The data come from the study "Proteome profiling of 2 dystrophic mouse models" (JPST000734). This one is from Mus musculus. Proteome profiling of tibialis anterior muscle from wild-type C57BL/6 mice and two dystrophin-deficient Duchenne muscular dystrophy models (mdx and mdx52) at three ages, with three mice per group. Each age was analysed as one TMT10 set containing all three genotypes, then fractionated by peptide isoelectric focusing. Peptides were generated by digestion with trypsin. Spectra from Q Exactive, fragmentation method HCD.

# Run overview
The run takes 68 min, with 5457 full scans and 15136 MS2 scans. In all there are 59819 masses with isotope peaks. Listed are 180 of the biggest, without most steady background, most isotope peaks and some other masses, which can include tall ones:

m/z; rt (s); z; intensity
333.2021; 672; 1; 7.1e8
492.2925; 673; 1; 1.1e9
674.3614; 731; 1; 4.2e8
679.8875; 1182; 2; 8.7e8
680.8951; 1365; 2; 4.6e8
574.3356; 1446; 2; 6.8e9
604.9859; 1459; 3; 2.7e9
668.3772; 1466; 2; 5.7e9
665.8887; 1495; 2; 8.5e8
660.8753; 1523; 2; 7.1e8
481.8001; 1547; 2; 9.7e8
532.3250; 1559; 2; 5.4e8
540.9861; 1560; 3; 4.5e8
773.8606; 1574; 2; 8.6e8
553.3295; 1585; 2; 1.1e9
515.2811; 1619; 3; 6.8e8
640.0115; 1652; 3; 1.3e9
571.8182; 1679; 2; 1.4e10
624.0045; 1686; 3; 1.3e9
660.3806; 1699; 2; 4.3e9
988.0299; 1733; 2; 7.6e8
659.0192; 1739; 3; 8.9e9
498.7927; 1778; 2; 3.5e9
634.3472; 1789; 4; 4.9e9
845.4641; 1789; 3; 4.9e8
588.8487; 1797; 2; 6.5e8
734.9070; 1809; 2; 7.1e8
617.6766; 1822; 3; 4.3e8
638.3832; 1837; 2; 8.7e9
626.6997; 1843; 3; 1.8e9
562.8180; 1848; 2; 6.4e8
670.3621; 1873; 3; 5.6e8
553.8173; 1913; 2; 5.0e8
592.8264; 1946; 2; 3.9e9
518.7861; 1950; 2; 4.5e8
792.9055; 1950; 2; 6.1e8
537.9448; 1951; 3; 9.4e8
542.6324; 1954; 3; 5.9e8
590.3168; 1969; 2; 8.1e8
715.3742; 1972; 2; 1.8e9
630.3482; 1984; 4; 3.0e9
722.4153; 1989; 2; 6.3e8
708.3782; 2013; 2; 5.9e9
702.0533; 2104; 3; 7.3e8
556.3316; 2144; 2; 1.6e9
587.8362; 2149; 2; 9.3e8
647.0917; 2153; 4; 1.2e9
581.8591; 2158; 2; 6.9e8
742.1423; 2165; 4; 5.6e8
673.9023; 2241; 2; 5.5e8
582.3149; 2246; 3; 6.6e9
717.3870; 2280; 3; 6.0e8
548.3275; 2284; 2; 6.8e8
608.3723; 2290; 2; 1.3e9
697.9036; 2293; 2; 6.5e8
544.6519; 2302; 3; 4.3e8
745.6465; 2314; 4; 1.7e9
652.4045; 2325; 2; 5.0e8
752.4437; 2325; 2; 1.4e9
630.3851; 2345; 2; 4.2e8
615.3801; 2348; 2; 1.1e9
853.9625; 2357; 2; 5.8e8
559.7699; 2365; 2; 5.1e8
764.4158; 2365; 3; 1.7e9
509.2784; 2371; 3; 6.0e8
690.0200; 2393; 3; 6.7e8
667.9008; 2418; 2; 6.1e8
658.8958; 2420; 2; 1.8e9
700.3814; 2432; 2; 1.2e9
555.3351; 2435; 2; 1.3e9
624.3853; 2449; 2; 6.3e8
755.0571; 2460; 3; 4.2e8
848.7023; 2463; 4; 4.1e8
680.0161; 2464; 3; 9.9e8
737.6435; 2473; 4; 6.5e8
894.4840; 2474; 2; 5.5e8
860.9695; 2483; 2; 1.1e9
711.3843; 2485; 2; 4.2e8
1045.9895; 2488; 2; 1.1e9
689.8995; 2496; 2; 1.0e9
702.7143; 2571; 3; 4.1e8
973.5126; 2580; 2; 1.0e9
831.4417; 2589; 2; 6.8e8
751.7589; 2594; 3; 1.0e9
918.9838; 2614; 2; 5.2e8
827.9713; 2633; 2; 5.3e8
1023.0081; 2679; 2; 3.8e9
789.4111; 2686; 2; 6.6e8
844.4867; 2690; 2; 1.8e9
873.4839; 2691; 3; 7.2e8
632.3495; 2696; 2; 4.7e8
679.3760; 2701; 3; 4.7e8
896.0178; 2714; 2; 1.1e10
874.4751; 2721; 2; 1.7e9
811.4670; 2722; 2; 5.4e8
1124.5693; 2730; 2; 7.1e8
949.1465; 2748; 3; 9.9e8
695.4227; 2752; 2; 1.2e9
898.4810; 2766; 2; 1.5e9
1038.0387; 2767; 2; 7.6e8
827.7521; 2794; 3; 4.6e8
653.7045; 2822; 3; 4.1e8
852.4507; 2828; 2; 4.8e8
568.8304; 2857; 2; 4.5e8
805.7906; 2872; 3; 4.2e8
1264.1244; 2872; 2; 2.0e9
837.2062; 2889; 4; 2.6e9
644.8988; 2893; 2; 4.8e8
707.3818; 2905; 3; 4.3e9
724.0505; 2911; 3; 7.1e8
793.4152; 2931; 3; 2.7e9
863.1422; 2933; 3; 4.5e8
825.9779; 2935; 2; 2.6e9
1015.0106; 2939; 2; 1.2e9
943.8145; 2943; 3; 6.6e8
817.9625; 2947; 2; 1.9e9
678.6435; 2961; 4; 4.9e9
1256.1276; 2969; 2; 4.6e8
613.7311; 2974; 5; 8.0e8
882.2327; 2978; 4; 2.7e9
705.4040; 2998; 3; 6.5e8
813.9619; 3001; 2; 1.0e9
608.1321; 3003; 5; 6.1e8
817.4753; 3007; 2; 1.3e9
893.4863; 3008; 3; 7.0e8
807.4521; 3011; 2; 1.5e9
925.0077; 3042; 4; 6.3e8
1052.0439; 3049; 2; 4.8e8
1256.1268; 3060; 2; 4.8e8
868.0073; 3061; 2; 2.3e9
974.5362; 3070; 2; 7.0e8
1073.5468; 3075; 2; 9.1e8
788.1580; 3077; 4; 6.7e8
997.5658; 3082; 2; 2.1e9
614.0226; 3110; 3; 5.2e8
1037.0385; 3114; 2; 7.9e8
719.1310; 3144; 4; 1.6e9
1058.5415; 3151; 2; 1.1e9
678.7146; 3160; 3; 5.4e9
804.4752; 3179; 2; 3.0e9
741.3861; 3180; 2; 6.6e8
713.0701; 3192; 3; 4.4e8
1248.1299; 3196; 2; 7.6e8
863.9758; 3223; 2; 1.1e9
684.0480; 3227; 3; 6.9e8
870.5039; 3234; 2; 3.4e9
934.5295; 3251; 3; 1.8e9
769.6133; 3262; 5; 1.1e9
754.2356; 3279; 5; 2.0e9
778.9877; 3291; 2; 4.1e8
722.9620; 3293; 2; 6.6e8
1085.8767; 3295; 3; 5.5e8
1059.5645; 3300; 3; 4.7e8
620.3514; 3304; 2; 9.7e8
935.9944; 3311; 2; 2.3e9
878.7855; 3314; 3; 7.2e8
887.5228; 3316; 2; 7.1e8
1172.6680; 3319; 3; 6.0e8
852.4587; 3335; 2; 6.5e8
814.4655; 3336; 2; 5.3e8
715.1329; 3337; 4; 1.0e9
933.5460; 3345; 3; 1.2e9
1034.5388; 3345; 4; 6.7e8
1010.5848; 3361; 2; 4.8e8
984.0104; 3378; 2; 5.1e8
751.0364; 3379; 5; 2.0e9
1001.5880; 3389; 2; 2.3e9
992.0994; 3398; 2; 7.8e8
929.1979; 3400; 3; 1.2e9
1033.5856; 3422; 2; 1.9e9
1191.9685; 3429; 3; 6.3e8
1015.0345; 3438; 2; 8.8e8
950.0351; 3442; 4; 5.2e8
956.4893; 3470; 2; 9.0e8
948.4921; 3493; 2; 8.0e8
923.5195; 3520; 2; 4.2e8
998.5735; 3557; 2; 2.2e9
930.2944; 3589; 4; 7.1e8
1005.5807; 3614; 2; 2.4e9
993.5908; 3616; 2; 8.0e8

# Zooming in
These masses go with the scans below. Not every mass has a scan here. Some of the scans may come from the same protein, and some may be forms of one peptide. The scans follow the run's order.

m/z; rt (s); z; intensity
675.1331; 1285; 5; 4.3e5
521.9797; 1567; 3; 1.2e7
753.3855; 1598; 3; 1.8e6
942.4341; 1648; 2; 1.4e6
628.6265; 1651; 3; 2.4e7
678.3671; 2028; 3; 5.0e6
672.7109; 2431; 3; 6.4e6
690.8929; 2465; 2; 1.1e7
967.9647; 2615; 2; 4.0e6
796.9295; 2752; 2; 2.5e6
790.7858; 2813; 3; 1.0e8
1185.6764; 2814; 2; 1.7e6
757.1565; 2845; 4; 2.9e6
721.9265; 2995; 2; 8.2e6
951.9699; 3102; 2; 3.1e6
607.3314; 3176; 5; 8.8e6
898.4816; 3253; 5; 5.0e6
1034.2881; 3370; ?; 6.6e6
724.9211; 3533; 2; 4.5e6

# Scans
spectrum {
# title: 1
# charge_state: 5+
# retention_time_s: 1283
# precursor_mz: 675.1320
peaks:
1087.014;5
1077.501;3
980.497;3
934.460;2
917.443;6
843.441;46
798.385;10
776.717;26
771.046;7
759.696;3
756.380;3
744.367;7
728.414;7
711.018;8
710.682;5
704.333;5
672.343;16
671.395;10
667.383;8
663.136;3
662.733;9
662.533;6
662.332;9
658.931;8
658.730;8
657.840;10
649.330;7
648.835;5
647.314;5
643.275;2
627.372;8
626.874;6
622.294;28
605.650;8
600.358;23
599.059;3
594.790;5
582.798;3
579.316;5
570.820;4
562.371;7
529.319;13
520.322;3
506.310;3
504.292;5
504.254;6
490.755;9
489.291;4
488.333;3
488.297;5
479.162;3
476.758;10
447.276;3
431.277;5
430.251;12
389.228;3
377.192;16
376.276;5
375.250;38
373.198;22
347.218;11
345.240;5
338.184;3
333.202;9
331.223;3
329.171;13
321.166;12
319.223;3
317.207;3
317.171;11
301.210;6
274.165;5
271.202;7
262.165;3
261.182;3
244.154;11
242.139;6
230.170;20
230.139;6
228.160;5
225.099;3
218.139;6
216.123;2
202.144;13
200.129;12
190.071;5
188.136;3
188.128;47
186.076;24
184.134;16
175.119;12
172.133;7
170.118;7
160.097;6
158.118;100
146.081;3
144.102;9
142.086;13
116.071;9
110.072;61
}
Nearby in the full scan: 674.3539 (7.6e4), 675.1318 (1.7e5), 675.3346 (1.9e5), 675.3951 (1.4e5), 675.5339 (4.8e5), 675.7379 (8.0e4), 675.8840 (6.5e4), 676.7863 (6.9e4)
Interpretation: (tmt)-AEVAAGDHPTDAEM(ox)K(tmt)GERN(deam)NVAENQSR [85%] or something unlisted [15%]
Protein: Peptidyl-prolyl cis-trans isomerase FKBP4 (Fkbp4, P30416)
Peak assignments: 175.119: y1, 504.254: y4, 704.333: y6, 917.443: y8, 594.790: y10++, 301.210: b1, 430.251: b2, 529.319: b3, 600.358: b4, 671.395: b5, 728.414: b6, 843.441: b7, 980.497: b8, 490.755: b8++, 647.314: b11++, 662.332: precursor-CH4SO^5, 110.072: immonium H, 230.170: intact tag, 662.533: precursor-CH4SO^5 M+1, 662.733: precursor-CH4SO^5 M+2

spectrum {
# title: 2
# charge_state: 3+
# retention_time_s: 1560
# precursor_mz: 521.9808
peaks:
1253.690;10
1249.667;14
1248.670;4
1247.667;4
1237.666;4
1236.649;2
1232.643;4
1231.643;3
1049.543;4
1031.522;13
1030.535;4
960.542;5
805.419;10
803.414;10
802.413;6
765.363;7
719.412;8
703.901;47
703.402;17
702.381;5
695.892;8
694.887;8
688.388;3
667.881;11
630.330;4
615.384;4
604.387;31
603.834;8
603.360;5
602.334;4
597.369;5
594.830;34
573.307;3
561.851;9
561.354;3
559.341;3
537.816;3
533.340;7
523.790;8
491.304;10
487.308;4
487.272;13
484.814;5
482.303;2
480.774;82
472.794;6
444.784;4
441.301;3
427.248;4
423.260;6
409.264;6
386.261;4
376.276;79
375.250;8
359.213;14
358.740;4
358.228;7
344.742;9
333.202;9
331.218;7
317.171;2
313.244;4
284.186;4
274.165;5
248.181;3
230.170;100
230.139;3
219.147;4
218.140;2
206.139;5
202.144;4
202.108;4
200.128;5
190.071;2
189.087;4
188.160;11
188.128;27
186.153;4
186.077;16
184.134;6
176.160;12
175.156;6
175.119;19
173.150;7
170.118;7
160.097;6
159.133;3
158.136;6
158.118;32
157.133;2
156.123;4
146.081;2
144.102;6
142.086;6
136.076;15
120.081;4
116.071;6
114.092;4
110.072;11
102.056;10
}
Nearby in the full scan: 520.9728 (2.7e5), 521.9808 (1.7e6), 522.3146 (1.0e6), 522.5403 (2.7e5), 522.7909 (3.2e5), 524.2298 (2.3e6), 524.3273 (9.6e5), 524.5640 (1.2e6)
Interpretation: (tmt)-EK(tmt)EDLDK(tmt) [85%] or something unlisted [15%]
Protein: Complex I intermediate-associated protein 30, mitochondrial (Ndufaf1, Q9CWX2)
Peak assignments: 376.276: y1, 491.304: y2, 604.387: y3, 719.412: y4, 603.360: y6++, 359.213: b1, 358.740: b2++, 423.260: b3++, 960.542: b4, 480.774: b4++, 594.830: b6++, 331.218: a1, 602.334: internal-K(tmt)ED, 102.056: immonium E, 230.170: intact tag

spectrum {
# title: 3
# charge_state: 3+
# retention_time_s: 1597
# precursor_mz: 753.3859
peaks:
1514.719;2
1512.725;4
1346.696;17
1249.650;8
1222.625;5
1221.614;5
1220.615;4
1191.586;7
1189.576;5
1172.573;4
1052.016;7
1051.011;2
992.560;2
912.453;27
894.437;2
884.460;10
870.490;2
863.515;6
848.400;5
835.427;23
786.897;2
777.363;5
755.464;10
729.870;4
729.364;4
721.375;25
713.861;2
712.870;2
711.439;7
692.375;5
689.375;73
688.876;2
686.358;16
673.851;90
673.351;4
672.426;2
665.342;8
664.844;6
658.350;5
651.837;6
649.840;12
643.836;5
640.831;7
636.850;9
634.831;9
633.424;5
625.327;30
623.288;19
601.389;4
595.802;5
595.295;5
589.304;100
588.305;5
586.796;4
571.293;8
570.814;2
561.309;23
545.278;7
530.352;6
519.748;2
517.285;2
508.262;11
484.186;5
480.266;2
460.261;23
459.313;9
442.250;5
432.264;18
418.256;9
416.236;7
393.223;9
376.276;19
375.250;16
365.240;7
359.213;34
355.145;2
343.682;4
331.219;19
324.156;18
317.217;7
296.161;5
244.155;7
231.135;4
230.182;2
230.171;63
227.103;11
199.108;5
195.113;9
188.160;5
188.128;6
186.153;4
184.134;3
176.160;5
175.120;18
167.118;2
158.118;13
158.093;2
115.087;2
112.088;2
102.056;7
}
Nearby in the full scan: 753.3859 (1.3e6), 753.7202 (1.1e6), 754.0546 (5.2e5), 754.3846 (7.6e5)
Interpretation: (tmt)-ETEPPEPPC(cam)ETETK(tmt)R [99%]
Protein: Beta-gamma crystallin domain containing 3 (Crybg3, A0A338P6N4)
Peak assignments: 175.120: y1, 633.424: y3, 317.217: y3++, 863.515: y5, 432.264: y5++, 992.560: y6, 1249.650: y8, 625.327: y8++, 1346.696: y9, 673.851: y9++, 786.897: y11++, 835.427: y12++, 359.213: b1, 460.261: b2, 589.304: b3, 686.358: b4, 912.453: b6, 158.093: y1-NH3, 664.844: y9-H2O++, 665.342: y9-NH3++, 729.364: y10-H2O++, 442.250: b2-H2O, 571.293: b3-H2O, 894.437: b6-H2O, 331.219: a1, 561.309: a3, 884.460: a6, 167.118: internal-PP-CO, 195.113: internal-PP, 199.108: internal-EP-CO, 227.103: internal-EP, 324.156: internal-EPP, 355.145: internal-PPC(cam), 459.313: internal-TK(tmt), 484.186: internal-EPPC(cam), 102.056: immonium E, 112.088: immonium R-NH3, 230.171: intact tag, 729.870: y10-H2O++ M+1

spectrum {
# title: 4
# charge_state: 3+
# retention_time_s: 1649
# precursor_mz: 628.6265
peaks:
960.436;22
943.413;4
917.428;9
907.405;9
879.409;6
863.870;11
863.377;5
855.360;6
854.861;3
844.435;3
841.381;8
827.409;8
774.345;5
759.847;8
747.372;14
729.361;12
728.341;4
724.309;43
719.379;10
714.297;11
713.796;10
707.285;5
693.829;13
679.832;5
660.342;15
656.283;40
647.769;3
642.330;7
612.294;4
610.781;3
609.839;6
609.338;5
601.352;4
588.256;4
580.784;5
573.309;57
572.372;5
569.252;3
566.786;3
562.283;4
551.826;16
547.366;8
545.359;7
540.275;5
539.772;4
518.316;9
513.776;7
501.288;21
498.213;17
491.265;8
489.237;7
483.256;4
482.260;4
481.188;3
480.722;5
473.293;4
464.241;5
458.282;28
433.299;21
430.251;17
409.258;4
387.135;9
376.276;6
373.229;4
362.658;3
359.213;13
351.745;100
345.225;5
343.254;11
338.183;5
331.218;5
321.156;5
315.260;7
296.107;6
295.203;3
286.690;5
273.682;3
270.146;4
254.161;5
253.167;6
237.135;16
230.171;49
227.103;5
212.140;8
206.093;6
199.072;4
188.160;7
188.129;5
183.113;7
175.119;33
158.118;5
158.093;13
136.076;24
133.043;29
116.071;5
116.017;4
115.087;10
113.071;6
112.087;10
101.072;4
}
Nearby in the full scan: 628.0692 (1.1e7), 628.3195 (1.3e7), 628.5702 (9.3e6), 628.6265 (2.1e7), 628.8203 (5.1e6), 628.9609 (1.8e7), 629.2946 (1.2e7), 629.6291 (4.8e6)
Interpretation: (tmt)-LDDSSC(cam)PRPEC(cam)YR [99%]
Protein: Eukaryotic translation initiation factor 2 subunit 3, Y-linked (Eif2s3y, Q9Z0N2)
Peak assignments: 175.119: y1, 338.183: y2, 498.213: y3, 724.309: y5, 362.658: y5++, 489.237: y7++, 569.252: y8++, 656.283: y10++, 713.796: y11++, 343.254: b1, 458.282: b2, 573.309: b3, 660.342: b4, 747.372: b5, 907.405: b6, 580.784: b8++, 693.829: b10++, 158.093: y1-NH3, 321.156: y2-NH3, 481.188: y3-NH3, 707.285: y5-NH3, 863.377: y6-NH3, 960.436: y7-NH3, 480.722: y7-NH3++, 647.769: y10-NH3++, 642.330: b4-H2O, 729.361: b5-H2O, 315.260: a1, 719.379: a5, 879.409: a6, 227.103: internal-PE, 254.161: internal-PR, 387.135: internal-PEC(cam), 112.087: immonium R-NH3, 133.043: immonium C(cam), 136.076: immonium Y, 230.171: intact tag, 714.297: y11++ M+1

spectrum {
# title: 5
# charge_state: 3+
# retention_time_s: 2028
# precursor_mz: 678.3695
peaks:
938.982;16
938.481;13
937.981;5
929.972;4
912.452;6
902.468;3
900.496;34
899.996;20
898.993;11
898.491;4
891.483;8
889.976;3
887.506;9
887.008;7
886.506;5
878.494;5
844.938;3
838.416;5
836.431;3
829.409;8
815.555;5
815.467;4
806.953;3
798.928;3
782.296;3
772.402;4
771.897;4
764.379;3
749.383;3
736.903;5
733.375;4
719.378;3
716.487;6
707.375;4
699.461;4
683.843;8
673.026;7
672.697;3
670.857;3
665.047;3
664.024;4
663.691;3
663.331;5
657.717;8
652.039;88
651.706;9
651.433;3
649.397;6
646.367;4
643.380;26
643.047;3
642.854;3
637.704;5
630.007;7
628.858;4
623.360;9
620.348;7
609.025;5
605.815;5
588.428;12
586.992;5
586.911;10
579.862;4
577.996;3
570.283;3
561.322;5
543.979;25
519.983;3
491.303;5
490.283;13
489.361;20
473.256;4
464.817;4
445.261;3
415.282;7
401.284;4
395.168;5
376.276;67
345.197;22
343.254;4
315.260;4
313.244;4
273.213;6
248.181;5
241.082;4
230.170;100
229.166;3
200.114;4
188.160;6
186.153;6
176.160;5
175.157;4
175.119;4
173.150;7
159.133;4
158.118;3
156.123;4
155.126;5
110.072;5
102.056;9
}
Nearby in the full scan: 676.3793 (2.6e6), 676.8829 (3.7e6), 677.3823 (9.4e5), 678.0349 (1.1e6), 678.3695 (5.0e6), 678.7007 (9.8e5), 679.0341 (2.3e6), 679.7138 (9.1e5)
Interpretation: (tmt)-DQW(kyn)TK(tmt)YEEDK(tmt) [90%]
Protein: Cytochrome b-c1 complex subunit 7 (Uqcrb, Q9D855)
Peak assignments: 376.276: y1, 491.303: y2, 620.348: y3, 749.383: y4, 912.452: y5, 345.197: b1, 473.256: b2, 663.331: b3, 764.379: b4, 561.322: b5++, 642.854: b6++, 707.375: b7++, 771.897: b8++, 829.409: b9++, 772.402: y8-NH3++, 836.431: y9-NH3++, 445.261: a2, 102.056: immonium E, 230.170: intact tag

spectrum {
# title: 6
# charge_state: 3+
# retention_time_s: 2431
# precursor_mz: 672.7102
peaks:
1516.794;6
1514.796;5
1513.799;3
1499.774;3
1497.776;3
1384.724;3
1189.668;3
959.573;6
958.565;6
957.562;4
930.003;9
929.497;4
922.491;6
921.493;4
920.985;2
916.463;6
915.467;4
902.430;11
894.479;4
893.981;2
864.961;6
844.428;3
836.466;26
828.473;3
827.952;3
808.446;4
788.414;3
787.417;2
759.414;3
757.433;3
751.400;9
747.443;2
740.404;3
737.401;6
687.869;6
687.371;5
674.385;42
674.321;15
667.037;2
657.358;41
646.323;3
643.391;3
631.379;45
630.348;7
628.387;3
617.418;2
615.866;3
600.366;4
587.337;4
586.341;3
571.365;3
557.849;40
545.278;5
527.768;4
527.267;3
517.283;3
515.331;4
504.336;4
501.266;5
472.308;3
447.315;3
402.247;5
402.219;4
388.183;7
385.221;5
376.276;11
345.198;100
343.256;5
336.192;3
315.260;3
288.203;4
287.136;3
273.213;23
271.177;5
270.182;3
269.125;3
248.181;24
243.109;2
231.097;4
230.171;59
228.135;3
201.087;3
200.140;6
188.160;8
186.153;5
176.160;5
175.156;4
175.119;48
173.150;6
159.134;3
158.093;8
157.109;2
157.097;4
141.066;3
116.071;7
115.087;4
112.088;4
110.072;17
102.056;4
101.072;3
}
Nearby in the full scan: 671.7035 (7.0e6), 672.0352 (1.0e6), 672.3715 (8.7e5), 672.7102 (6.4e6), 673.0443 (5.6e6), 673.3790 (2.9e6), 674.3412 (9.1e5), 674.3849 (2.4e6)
Interpretation: (tmt)-DGE(me)EIDK(tmt)NQINIR [90%]
Protein: Myosin-binding protein C, slow-type (Mybpc1, Q6P6L5)
Peak assignments: 175.119: y1, 288.203: y2, 402.247: y3, 515.331: y4, 643.391: y5, 757.433: y6, 557.849: y7++, 836.466: y12++, 345.198: b1, 402.219: b2, 545.278: b3, 674.321: b4, 902.430: b6, 630.348: b7++, 687.371: b8++, 751.400: b9++, 864.961: b11++, 157.109: y1-H2O, 158.093: y1-NH3, 271.177: y2-NH3, 385.221: y3-NH3, 740.404: y6-NH3, 827.952: y12-NH3++, 527.267: b3-H2O, 517.283: a3, 646.323: a4, 667.037: precursor-NH3+++, 587.337: internal-DK(tmt)N, 600.366: internal-K(tmt)NQ, 101.072: immonium Q, 102.056: immonium E, 112.088: immonium R-NH3, 230.171: intact tag, 687.869: b8++ M+1

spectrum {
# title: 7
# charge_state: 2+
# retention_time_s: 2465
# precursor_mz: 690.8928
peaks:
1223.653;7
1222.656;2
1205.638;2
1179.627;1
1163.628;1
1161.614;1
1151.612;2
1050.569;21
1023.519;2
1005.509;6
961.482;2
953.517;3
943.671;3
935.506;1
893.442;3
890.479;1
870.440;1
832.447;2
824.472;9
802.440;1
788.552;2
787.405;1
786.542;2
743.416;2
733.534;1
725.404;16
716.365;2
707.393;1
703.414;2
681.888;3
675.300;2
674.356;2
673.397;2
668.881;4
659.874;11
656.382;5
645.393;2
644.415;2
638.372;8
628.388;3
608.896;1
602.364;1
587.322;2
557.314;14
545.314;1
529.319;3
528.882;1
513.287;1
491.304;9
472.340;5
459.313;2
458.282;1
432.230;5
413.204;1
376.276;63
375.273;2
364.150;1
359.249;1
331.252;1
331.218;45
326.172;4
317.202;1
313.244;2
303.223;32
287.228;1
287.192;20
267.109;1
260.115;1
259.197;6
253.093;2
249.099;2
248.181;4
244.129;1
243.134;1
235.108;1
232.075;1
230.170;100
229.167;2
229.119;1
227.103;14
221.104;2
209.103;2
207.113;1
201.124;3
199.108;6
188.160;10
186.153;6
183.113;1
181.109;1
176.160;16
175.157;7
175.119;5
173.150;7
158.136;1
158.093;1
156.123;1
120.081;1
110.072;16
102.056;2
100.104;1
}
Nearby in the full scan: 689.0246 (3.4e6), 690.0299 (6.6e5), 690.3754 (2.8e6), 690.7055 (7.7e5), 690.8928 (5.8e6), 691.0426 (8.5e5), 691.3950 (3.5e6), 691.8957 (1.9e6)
Interpretation: (tmt)-TPEVSFDK(tmt) [99%]
Protein: Complex I intermediate-associated protein 30, mitochondrial (Ndufaf1, Q9CWX2)
Peak assignments: 376.276: y1, 491.304: y2, 638.372: y3, 725.404: y4, 824.472: y5, 953.517: y6, 1050.569: y7, 331.218: b1, 557.314: b3, 656.382: b4, 743.416: b5, 890.479: b6, 1005.509: b7, 359.249: y1-NH3, 707.393: y4-H2O, 935.506: y6-H2O, 303.223: a1, 529.319: a3, 628.388: a4, 681.888: precursor-H2O++, 199.108: internal-PE-CO, 201.124: internal-EV-CO, 207.113: internal-SF-CO, 227.103: internal-PE, 229.119: internal-EV, 235.108: internal-SF, 326.172: internal-PEV, 413.204: internal-PEVS, 675.300: internal-PEVSFD, 102.056: immonium E, 120.081: immonium F, 230.170: intact tag

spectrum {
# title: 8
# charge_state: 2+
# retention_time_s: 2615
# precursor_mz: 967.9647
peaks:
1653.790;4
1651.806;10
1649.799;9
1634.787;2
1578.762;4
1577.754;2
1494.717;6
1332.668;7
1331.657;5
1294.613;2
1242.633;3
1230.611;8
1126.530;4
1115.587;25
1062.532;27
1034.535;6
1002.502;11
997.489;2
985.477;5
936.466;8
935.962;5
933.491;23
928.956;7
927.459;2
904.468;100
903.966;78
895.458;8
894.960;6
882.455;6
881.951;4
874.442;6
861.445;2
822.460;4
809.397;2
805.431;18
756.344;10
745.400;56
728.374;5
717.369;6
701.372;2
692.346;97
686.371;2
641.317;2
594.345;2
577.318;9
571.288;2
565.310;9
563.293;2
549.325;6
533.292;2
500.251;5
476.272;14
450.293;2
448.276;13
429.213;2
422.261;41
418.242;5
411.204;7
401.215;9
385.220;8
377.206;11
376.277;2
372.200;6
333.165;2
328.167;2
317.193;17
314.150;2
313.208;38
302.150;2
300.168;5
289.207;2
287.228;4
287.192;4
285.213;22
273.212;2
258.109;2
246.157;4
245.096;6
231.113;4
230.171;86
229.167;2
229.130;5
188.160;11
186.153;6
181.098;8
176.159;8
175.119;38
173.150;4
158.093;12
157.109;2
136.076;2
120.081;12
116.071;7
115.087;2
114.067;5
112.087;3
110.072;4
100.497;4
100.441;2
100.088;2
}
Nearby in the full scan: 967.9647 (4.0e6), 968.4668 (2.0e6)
Interpretation: (tmt)-M(ox)YTDIQEPM(ox)FTAAR [90%]
Protein: Ubiquilin-4 (Ubqln4, Q99NB8)
Peak assignments: 175.119: y1, 246.157: y2, 317.193: y3, 418.242: y4, 565.310: y5, 809.397: y7, 1294.613: y11, 377.206: b1, 641.317: b3, 756.344: b4, 997.489: b6, 1126.530: b7, 157.109: y1-H2O, 158.093: y1-NH3, 229.130: y2-NH3, 300.168: y3-NH3, 401.215: y4-NH3, 745.400: y7-CH4SO, 874.442: y8-CH4SO, 1002.502: y9-CH4SO, 1115.587: y10-CH4SO, 1230.611: y11-CH4SO, 1331.657: y12-CH4SO, 1494.717: y13-CH4SO, 476.272: b2-CH4SO, 577.318: b3-CH4SO, 692.346: b4-CH4SO, 805.431: b5-CH4SO, 933.491: b6-CH4SO, 1062.532: b7-CH4SO, 935.962: precursor-CH4SO++, 112.087: immonium R-NH3, 120.081: immonium F, 136.076: immonium Y, 230.171: intact tag, 936.466: precursor-CH4SO++ M+1, 1332.668: y12-CH4SO M+1

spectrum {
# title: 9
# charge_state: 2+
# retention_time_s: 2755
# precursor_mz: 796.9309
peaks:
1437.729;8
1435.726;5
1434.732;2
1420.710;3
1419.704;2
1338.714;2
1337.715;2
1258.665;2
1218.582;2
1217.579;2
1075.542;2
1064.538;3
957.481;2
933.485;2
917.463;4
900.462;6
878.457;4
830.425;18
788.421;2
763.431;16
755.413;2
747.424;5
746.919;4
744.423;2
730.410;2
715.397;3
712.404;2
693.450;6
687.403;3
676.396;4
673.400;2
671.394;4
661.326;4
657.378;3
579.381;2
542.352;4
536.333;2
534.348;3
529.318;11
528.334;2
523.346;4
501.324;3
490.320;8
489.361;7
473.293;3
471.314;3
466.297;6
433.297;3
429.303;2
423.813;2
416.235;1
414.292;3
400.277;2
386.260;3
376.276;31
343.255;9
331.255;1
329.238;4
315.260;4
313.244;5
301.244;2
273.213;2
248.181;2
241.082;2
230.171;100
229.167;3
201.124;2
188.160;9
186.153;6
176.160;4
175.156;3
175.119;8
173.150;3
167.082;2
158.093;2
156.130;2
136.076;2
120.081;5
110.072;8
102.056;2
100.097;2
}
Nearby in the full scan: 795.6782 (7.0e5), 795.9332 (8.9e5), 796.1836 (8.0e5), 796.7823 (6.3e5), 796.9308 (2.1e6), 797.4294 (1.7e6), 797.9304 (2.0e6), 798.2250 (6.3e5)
Interpretation: (tmt)-AK(succ)WDSWNK(tmt) [90%]
Protein: Acyl-CoA-binding protein (Dbi, P31786)
Peak assignments: 376.276: y1, 490.320: y2, 676.396: y3, 763.431: y4, 878.457: y5, 1064.538: y6, 529.318: b2, 715.397: b3, 830.425: b4, 917.463: b5, 1217.579: b7, 473.293: y2-NH3, 273.213: a1, 501.324: a2, 687.403: a3, 788.421: precursor-NH3++, 230.171: intact tag, 1218.582: b7 M+1

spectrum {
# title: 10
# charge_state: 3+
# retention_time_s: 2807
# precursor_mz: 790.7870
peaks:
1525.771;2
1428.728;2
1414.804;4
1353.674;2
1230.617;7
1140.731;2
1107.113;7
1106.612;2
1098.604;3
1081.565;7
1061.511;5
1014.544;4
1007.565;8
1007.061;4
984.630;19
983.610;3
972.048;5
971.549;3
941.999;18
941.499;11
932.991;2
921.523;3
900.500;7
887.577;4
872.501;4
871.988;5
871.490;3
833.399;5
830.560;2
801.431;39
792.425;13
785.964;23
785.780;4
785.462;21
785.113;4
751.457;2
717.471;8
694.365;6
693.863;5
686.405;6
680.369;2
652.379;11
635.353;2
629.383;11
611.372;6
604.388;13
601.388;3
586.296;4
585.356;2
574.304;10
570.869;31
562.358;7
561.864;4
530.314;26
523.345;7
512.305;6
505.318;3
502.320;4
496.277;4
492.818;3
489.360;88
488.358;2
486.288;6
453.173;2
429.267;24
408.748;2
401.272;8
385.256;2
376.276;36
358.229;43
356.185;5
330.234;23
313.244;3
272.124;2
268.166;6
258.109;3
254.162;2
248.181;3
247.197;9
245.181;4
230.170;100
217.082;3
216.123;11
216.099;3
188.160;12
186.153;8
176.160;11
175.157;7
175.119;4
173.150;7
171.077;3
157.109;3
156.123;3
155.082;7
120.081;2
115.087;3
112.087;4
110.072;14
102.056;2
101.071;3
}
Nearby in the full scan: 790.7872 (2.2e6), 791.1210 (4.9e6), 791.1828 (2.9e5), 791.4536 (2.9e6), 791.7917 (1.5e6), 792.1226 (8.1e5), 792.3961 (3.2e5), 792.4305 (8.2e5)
Interpretation: (tmt)-QATVGDVNTDRPGLLDLK(tmt) [99%]
Protein: Acyl-CoA-binding protein (Dbi, P31786)
Peak assignments: 376.276: y1, 489.360: y2, 245.181: y2++, 604.388: y3, 717.471: y4, 830.560: y5, 887.577: y6, 984.630: y7, 492.818: y7++, 1140.731: y8, 570.869: y8++, 785.462: y12++, 871.490: y14++, 971.549: y16++, 1007.061: y17++, 358.229: b1, 429.267: b2, 530.314: b3, 629.383: b4, 686.405: b5, 801.431: b6, 900.500: b7, 1014.544: b8, 1230.617: b10, 693.863: b11++, 941.499: b16++, 561.864: y8-H2O++, 562.358: y8-NH3++, 512.305: b3-H2O, 611.372: b4-H2O, 932.991: b16-NH3++, 330.234: a1, 401.272: a2, 502.320: a3, 601.388: a4, 872.501: a7, 785.113: precursor-NH3+++, 155.082: internal-PG, 216.099: internal-NT, 217.082: internal-TD, 254.162: internal-RP, 268.166: internal-PGL, 272.124: internal-VGD, 496.277: internal-PGLLD, 101.071: immonium Q, 112.087: immonium R-NH3, 230.170: intact tag, 694.365: b11++ M+1, 785.964: y12++ M+1, 871.988: y14++ M+1, 941.999: b16++ M+1, 972.048: y16++ M+1, 1007.565: y17++ M+1

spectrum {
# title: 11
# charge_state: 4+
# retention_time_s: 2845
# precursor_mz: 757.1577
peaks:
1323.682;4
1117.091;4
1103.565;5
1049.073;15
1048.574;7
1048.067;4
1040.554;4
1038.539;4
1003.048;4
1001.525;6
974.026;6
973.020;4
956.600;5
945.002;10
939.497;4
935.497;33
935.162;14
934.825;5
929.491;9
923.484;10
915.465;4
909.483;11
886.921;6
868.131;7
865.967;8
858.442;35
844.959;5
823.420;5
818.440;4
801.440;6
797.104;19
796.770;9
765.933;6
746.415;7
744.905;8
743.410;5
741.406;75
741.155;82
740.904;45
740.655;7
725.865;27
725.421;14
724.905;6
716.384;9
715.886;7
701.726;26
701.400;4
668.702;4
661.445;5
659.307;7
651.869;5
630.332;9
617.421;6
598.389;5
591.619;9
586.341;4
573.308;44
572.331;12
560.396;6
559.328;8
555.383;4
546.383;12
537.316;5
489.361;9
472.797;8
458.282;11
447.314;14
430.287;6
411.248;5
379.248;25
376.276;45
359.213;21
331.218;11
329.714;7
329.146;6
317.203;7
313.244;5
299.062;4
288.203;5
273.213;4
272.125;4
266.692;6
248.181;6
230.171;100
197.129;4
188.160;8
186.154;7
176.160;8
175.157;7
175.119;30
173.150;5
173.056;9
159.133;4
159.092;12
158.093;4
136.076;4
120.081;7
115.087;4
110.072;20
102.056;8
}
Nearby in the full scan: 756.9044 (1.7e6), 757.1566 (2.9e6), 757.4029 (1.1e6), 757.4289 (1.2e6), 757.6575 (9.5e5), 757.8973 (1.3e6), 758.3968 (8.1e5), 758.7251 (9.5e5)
Interpretation: (tmt)-EVDGLDVSK(tmt)EGTEAWEAAM(ox)K(tmt)R via the M+1 peak [90%] or (tmt)-EVDGLDVSK(tmt)EGTEAW(ox)EAAMK(tmt)R via the M+1 peak [5%]
The site of the modification is ambiguous.
Protein: Cytoplasmic dynein 1 heavy chain 1 (Dync1h1, Q9JHU4)
Peak assignments (first sequence): 175.119: y1, 266.692: y2++, 411.248: y5++, 359.213: b1, 458.282: b2, 573.308: b3, 630.332: b4, 743.410: b5, 858.442: b6, 701.400: b9++, 765.933: b10++, 844.959: b12++, 909.483: b13++, 945.002: b14++, 158.093: y1-NH3, 379.248: y5-CH4SO++, 939.497: b7-H2O, 331.218: a1, 430.287: a2, 740.904: precursor-CH4SO++++, 102.056: immonium E, 159.092: immonium W, 230.171: intact tag, 741.155: precursor-CH4SO++++ M+1, 741.406: precursor-CH4SO++++ M+2

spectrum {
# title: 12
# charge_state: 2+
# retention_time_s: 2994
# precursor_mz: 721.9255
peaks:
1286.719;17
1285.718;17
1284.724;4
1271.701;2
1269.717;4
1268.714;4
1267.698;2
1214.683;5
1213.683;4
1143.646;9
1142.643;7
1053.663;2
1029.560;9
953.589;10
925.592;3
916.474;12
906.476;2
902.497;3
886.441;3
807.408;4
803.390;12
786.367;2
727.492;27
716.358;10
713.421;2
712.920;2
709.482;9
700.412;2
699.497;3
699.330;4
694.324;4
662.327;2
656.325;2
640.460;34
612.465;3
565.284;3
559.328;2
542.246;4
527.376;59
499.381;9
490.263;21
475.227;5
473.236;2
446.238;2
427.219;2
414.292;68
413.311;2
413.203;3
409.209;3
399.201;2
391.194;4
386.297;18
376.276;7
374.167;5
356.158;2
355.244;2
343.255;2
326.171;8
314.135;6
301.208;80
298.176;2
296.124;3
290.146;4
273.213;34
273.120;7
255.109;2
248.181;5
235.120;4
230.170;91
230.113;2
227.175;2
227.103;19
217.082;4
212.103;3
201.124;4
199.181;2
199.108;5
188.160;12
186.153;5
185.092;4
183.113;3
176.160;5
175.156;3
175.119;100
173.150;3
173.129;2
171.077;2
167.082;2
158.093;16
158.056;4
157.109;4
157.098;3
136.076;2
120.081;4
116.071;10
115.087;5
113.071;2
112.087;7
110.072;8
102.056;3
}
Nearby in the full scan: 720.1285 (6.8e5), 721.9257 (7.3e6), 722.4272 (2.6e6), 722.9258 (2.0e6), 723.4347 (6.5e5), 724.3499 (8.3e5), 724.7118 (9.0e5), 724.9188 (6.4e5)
Interpretation: (tmt)-ALLLSPEVTDR [99%]
Protein: Sodium/calcium exchanger 3 (Slc8a3, S4R2P9)
Peak assignments: 175.119: y1, 290.146: y2, 391.194: y3, 490.263: y4, 716.358: y6, 803.390: y7, 916.474: y8, 1029.560: y9, 1142.643: y10, 301.208: b1, 414.292: b2, 527.376: b3, 640.460: b4, 727.492: b5, 953.589: b7, 157.109: y1-H2O, 158.093: y1-NH3, 273.120: y2-NH3, 374.167: y3-NH3, 473.236: y4-NH3, 699.330: y6-NH3, 786.367: y7-NH3, 709.482: b5-H2O, 273.213: a1, 386.297: a2, 499.381: a3, 612.465: a4, 699.497: a5, 925.592: a7, 712.920: precursor-H2O++, 157.098: internal-SP-CO, 167.082: internal-SP-H2O, 173.129: internal-LS-CO, 183.113: internal-LS-H2O, 185.092: internal-SP, 199.108: internal-PE-CO, 199.181: internal-LL-CO, 201.124: internal-LS, 217.082: internal-TD, 227.103: internal-PE, 227.175: internal-LL, 296.124: internal-SPE-H2O, 298.176: internal-LSP, 314.135: internal-SPE, 326.171: internal-PEV, 413.203: internal-SPEV, 427.219: internal-LSPE, 542.246: internal-PEVTD, 102.056: immonium E, 112.087: immonium R-NH3, 230.170: intact tag, 713.421: precursor-H2O++ M+1, 1143.646: y10 M+1

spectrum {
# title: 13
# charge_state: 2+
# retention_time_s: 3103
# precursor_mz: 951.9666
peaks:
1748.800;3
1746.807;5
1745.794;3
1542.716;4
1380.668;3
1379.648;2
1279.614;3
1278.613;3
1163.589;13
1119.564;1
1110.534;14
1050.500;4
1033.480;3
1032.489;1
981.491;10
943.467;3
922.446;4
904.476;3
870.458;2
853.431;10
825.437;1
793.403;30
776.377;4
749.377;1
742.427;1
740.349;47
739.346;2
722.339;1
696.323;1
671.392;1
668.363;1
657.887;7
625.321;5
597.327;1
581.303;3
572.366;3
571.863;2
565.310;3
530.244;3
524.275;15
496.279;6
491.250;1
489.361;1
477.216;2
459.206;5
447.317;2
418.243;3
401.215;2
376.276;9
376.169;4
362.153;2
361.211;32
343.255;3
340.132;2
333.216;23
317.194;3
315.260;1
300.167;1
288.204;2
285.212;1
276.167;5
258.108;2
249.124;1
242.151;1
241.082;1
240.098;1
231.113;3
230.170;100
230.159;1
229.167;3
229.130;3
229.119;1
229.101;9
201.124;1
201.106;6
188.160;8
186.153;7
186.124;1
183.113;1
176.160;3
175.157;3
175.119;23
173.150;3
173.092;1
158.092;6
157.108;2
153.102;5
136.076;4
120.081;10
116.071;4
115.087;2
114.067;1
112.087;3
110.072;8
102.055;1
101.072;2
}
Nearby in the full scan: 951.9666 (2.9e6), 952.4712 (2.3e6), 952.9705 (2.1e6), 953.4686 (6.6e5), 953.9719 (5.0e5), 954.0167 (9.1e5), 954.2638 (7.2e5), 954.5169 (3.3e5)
Relative to scan 8, the neutral mass is about 32.00 Da lighter. Recurring here: that scan's y1, y3, y4 and y5.
Interpretation: (tmt)-MYTDIQEPMFTAAR [99%]
Protein: Ubiquilin-4 (Ubqln4, Q99NB8)
Peak assignments: 175.119: y1, 317.194: y3, 418.243: y4, 565.310: y5, 793.403: y7, 922.446: y8, 1050.500: y9, 1163.589: y10, 1278.613: y11, 1542.716: y13, 361.211: b1, 524.275: b2, 625.321: b3, 740.349: b4, 853.431: b5, 981.491: b6, 1110.534: b7, 157.108: y1-H2O, 158.092: y1-NH3, 229.130: y2-NH3, 300.167: y3-NH3, 401.215: y4-NH3, 776.377: y7-NH3, 1032.489: y9-H2O, 1033.480: y9-NH3, 722.339: b4-H2O, 333.216: a1, 496.279: a2, 597.327: a3, 825.437: a5, 173.092: internal-TA, 201.106: internal-PM-CO, 201.124: internal-DI-CO, 229.101: internal-PM, 229.119: internal-DI, 231.113: internal-FT-H2O, 240.098: internal-QE-H2O, 242.151: internal-IQ, 249.124: internal-FT, 258.108: internal-QE, 376.169: internal-PMF, 477.216: internal-PMFT, 101.072: immonium Q, 102.055: immonium E, 112.087: immonium R-NH3, 120.081: immonium F, 136.076: immonium Y, 230.170: intact tag, 1279.614: y11 M+1

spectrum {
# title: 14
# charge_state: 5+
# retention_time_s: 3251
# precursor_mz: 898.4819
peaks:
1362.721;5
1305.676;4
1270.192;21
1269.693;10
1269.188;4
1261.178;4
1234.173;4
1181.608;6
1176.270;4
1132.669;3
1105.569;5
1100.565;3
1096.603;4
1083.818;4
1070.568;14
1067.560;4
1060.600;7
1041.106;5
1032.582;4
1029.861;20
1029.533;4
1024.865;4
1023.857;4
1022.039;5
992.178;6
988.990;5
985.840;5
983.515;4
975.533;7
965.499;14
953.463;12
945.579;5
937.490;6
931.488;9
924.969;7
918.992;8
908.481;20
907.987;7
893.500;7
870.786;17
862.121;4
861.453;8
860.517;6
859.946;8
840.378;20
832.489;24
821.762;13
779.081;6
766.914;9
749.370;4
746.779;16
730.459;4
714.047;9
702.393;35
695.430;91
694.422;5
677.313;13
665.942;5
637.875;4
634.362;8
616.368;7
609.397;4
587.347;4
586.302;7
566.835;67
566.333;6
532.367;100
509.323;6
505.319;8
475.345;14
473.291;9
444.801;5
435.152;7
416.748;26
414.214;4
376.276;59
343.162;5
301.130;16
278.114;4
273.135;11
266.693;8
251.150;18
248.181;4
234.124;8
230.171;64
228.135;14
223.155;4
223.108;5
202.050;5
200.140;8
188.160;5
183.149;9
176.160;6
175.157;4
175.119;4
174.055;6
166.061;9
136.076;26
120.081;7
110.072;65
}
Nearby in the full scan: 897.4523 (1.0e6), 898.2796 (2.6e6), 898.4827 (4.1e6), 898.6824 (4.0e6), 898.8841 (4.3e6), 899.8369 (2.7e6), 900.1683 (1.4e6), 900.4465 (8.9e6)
Interpretation: (tmt)-STLK(tmt)EDVGDEGEEEK(tmt)EFISYNINIDIHYGVK(tmt) via the M+1 peak [95%]
Protein: Cytoplasmic dynein 1 heavy chain 1 (Dync1h1, Q9JHU4)
Peak assignments: 376.276: y1, 475.345: y2, 532.367: y3, 695.430: y4, 832.489: y5, 416.748: y5++, 945.579: y6, 473.291: y6++, 1060.600: y7, 587.347: y8++, 444.801: b4++, 509.323: b5++, 1132.669: b6, 566.835: b6++, 616.368: b7++, 702.393: b9++, 766.914: b10++, 859.946: b12++, 988.990: b14++, 821.762: b16+++, 1305.676: b17++, 870.786: b17+++, 908.481: b18+++, 937.490: b19+++, 1029.861: b21+++, 1067.560: b22+++, 1105.569: b23+++, 1181.608: b25+++, 200.140: internal-NI-CO, 223.155: internal-IH-CO, 228.135: internal-NI, 251.150: internal-IH, 273.135: internal-HY-CO, 278.114: internal-YN, 301.130: internal-HY, 343.162: internal-NID, 414.214: internal-IHY, 110.072: immonium H, 120.081: immonium F, 136.076: immonium Y, 230.171: intact tag

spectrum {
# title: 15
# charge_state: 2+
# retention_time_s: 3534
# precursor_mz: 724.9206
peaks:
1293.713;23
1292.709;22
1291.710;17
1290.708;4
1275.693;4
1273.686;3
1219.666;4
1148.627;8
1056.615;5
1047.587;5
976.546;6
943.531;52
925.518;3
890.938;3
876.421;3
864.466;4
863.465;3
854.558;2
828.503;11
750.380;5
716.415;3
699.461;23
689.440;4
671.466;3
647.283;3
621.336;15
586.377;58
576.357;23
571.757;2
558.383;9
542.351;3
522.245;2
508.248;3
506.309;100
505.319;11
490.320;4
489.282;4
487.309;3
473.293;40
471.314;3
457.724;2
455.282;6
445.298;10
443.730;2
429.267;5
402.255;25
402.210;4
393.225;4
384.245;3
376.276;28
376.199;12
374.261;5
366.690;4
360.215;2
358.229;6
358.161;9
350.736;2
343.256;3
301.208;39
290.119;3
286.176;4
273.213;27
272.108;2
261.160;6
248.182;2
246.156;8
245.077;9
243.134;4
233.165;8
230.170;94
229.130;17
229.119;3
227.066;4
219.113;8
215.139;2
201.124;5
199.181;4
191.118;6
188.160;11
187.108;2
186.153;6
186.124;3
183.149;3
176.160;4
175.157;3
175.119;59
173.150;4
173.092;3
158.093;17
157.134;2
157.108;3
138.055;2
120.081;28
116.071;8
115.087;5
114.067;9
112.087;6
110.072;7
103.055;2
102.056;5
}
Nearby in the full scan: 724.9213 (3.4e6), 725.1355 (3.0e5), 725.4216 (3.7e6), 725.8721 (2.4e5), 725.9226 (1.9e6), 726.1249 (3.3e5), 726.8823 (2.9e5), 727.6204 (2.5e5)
Interpretation: (tmt)-ATALIEDIFAR [99%]
Protein: tRNA dimethylallyltransferase (Trit1, Q80UN9)
Peak assignments: 175.119: y1, 246.156: y2, 393.225: y3, 506.309: y4, 621.336: y5, 750.380: y6, 863.465: y7, 976.546: y8, 1047.587: y9, 1148.627: y10, 301.208: b1, 402.255: b2, 473.293: b3, 586.377: b4, 699.461: b5, 828.503: b6, 943.531: b7, 1056.615: b8, 157.108: y1-H2O, 158.093: y1-NH3, 229.130: y2-NH3, 376.199: y3-NH3, 489.282: y4-NH3, 366.690: y6-H2O++, 384.245: b2-H2O, 455.282: b3-H2O, 925.518: b7-H2O, 273.213: a1, 374.261: a2, 445.298: a3, 558.383: a4, 671.466: a5, 173.092: internal-TA, 191.118: internal-FA-CO, 201.124: internal-DI-CO, 215.139: internal-IE-CO, 219.113: internal-FA, 227.066: internal-ED-H2O, 229.119: internal-DI, 233.165: internal-IF-CO, 243.134: internal-IE, 245.077: internal-ED, 261.160: internal-IF, 286.176: internal-TAL, 358.161: internal-IED, 102.056: immonium E, 112.087: immonium R-NH3, 120.081: immonium F, 230.170: intact tag

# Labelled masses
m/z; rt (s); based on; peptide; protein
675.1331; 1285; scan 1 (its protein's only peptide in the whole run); (tmt)-AEVAAGDHPTDAEM(ox)K(tmt)GERN(deam)NVAENQSR; Fkbp4 (rests on one peptide)
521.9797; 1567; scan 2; (tmt)-EK(tmt)EDLDK(tmt); Ndufaf1
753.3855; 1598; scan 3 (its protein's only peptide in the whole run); (tmt)-ETEPPEPPC(cam)ETETK(tmt)R; Crybg3 (rests on one peptide)
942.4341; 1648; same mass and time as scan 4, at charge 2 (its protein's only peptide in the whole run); (tmt)-LDDSSC(cam)PRPEC(cam)YR; Eif2s3y (rests on one peptide)
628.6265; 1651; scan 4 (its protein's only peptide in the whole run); (tmt)-LDDSSC(cam)PRPEC(cam)YR; Eif2s3y (rests on one peptide)
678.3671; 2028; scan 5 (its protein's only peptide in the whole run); (tmt)-DQW(kyn)TK(tmt)YEEDK(tmt); Uqcrb (rests on one peptide)
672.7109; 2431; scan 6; (tmt)-DGE(me)EIDK(tmt)NQINIR; Mybpc1
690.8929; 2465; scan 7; (tmt)-TPEVSFDK(tmt); Ndufaf1
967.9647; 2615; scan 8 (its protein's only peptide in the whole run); (tmt)-M(ox)YTDIQEPM(ox)FTAAR; Ubqln4 (rests on one peptide)
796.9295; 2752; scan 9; (tmt)-AK(succ)WDSWNK(tmt); Dbi
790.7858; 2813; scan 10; (tmt)-QATVGDVNTDRPGLLDLK(tmt); Dbi
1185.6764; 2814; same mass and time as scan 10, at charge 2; (tmt)-QATVGDVNTDRPGLLDLK(tmt); Dbi
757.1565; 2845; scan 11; (tmt)-EVDGLDVSK(tmt)EGTEAWEAAM(ox)K(tmt)R via the M+1 peak (site uncertain); Dync1h1
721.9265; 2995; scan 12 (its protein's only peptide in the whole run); (tmt)-ALLLSPEVTDR; Slc8a3 (rests on one peptide)
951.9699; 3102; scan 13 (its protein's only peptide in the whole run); (tmt)-MYTDIQEPMFTAAR; Ubqln4 (rests on one peptide)
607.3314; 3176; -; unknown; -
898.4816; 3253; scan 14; (tmt)-STLK(tmt)EDVGDEGEEEK(tmt)EFISYNINIDIHYGVK(tmt) via the M+1 peak; Dync1h1
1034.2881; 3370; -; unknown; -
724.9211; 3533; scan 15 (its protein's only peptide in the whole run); (tmt)-ATALIEDIFAR; Trit1 (rests on one peptide)

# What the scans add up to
- Scans 2 and 7: 2 peptides of Complex I intermediate-associated protein 30, mitochondrial (Ndufaf1, Q9CWX2). These scans cover residues 78-85 and 130-136 of its 328 residues.
- Scans 9 and 10: 2 peptides of Acyl-CoA-binding protein (Dbi, P31786). These scans cover residues 34-51 and 54-61 of its 87 residues.
- Scans 11 and 14: 2 peptides of Cytoplasmic dynein 1 heavy chain 1 (Dync1h1, Q9JHU4). These scans cover residues 80-110 and 530-550 of its 4644 residues.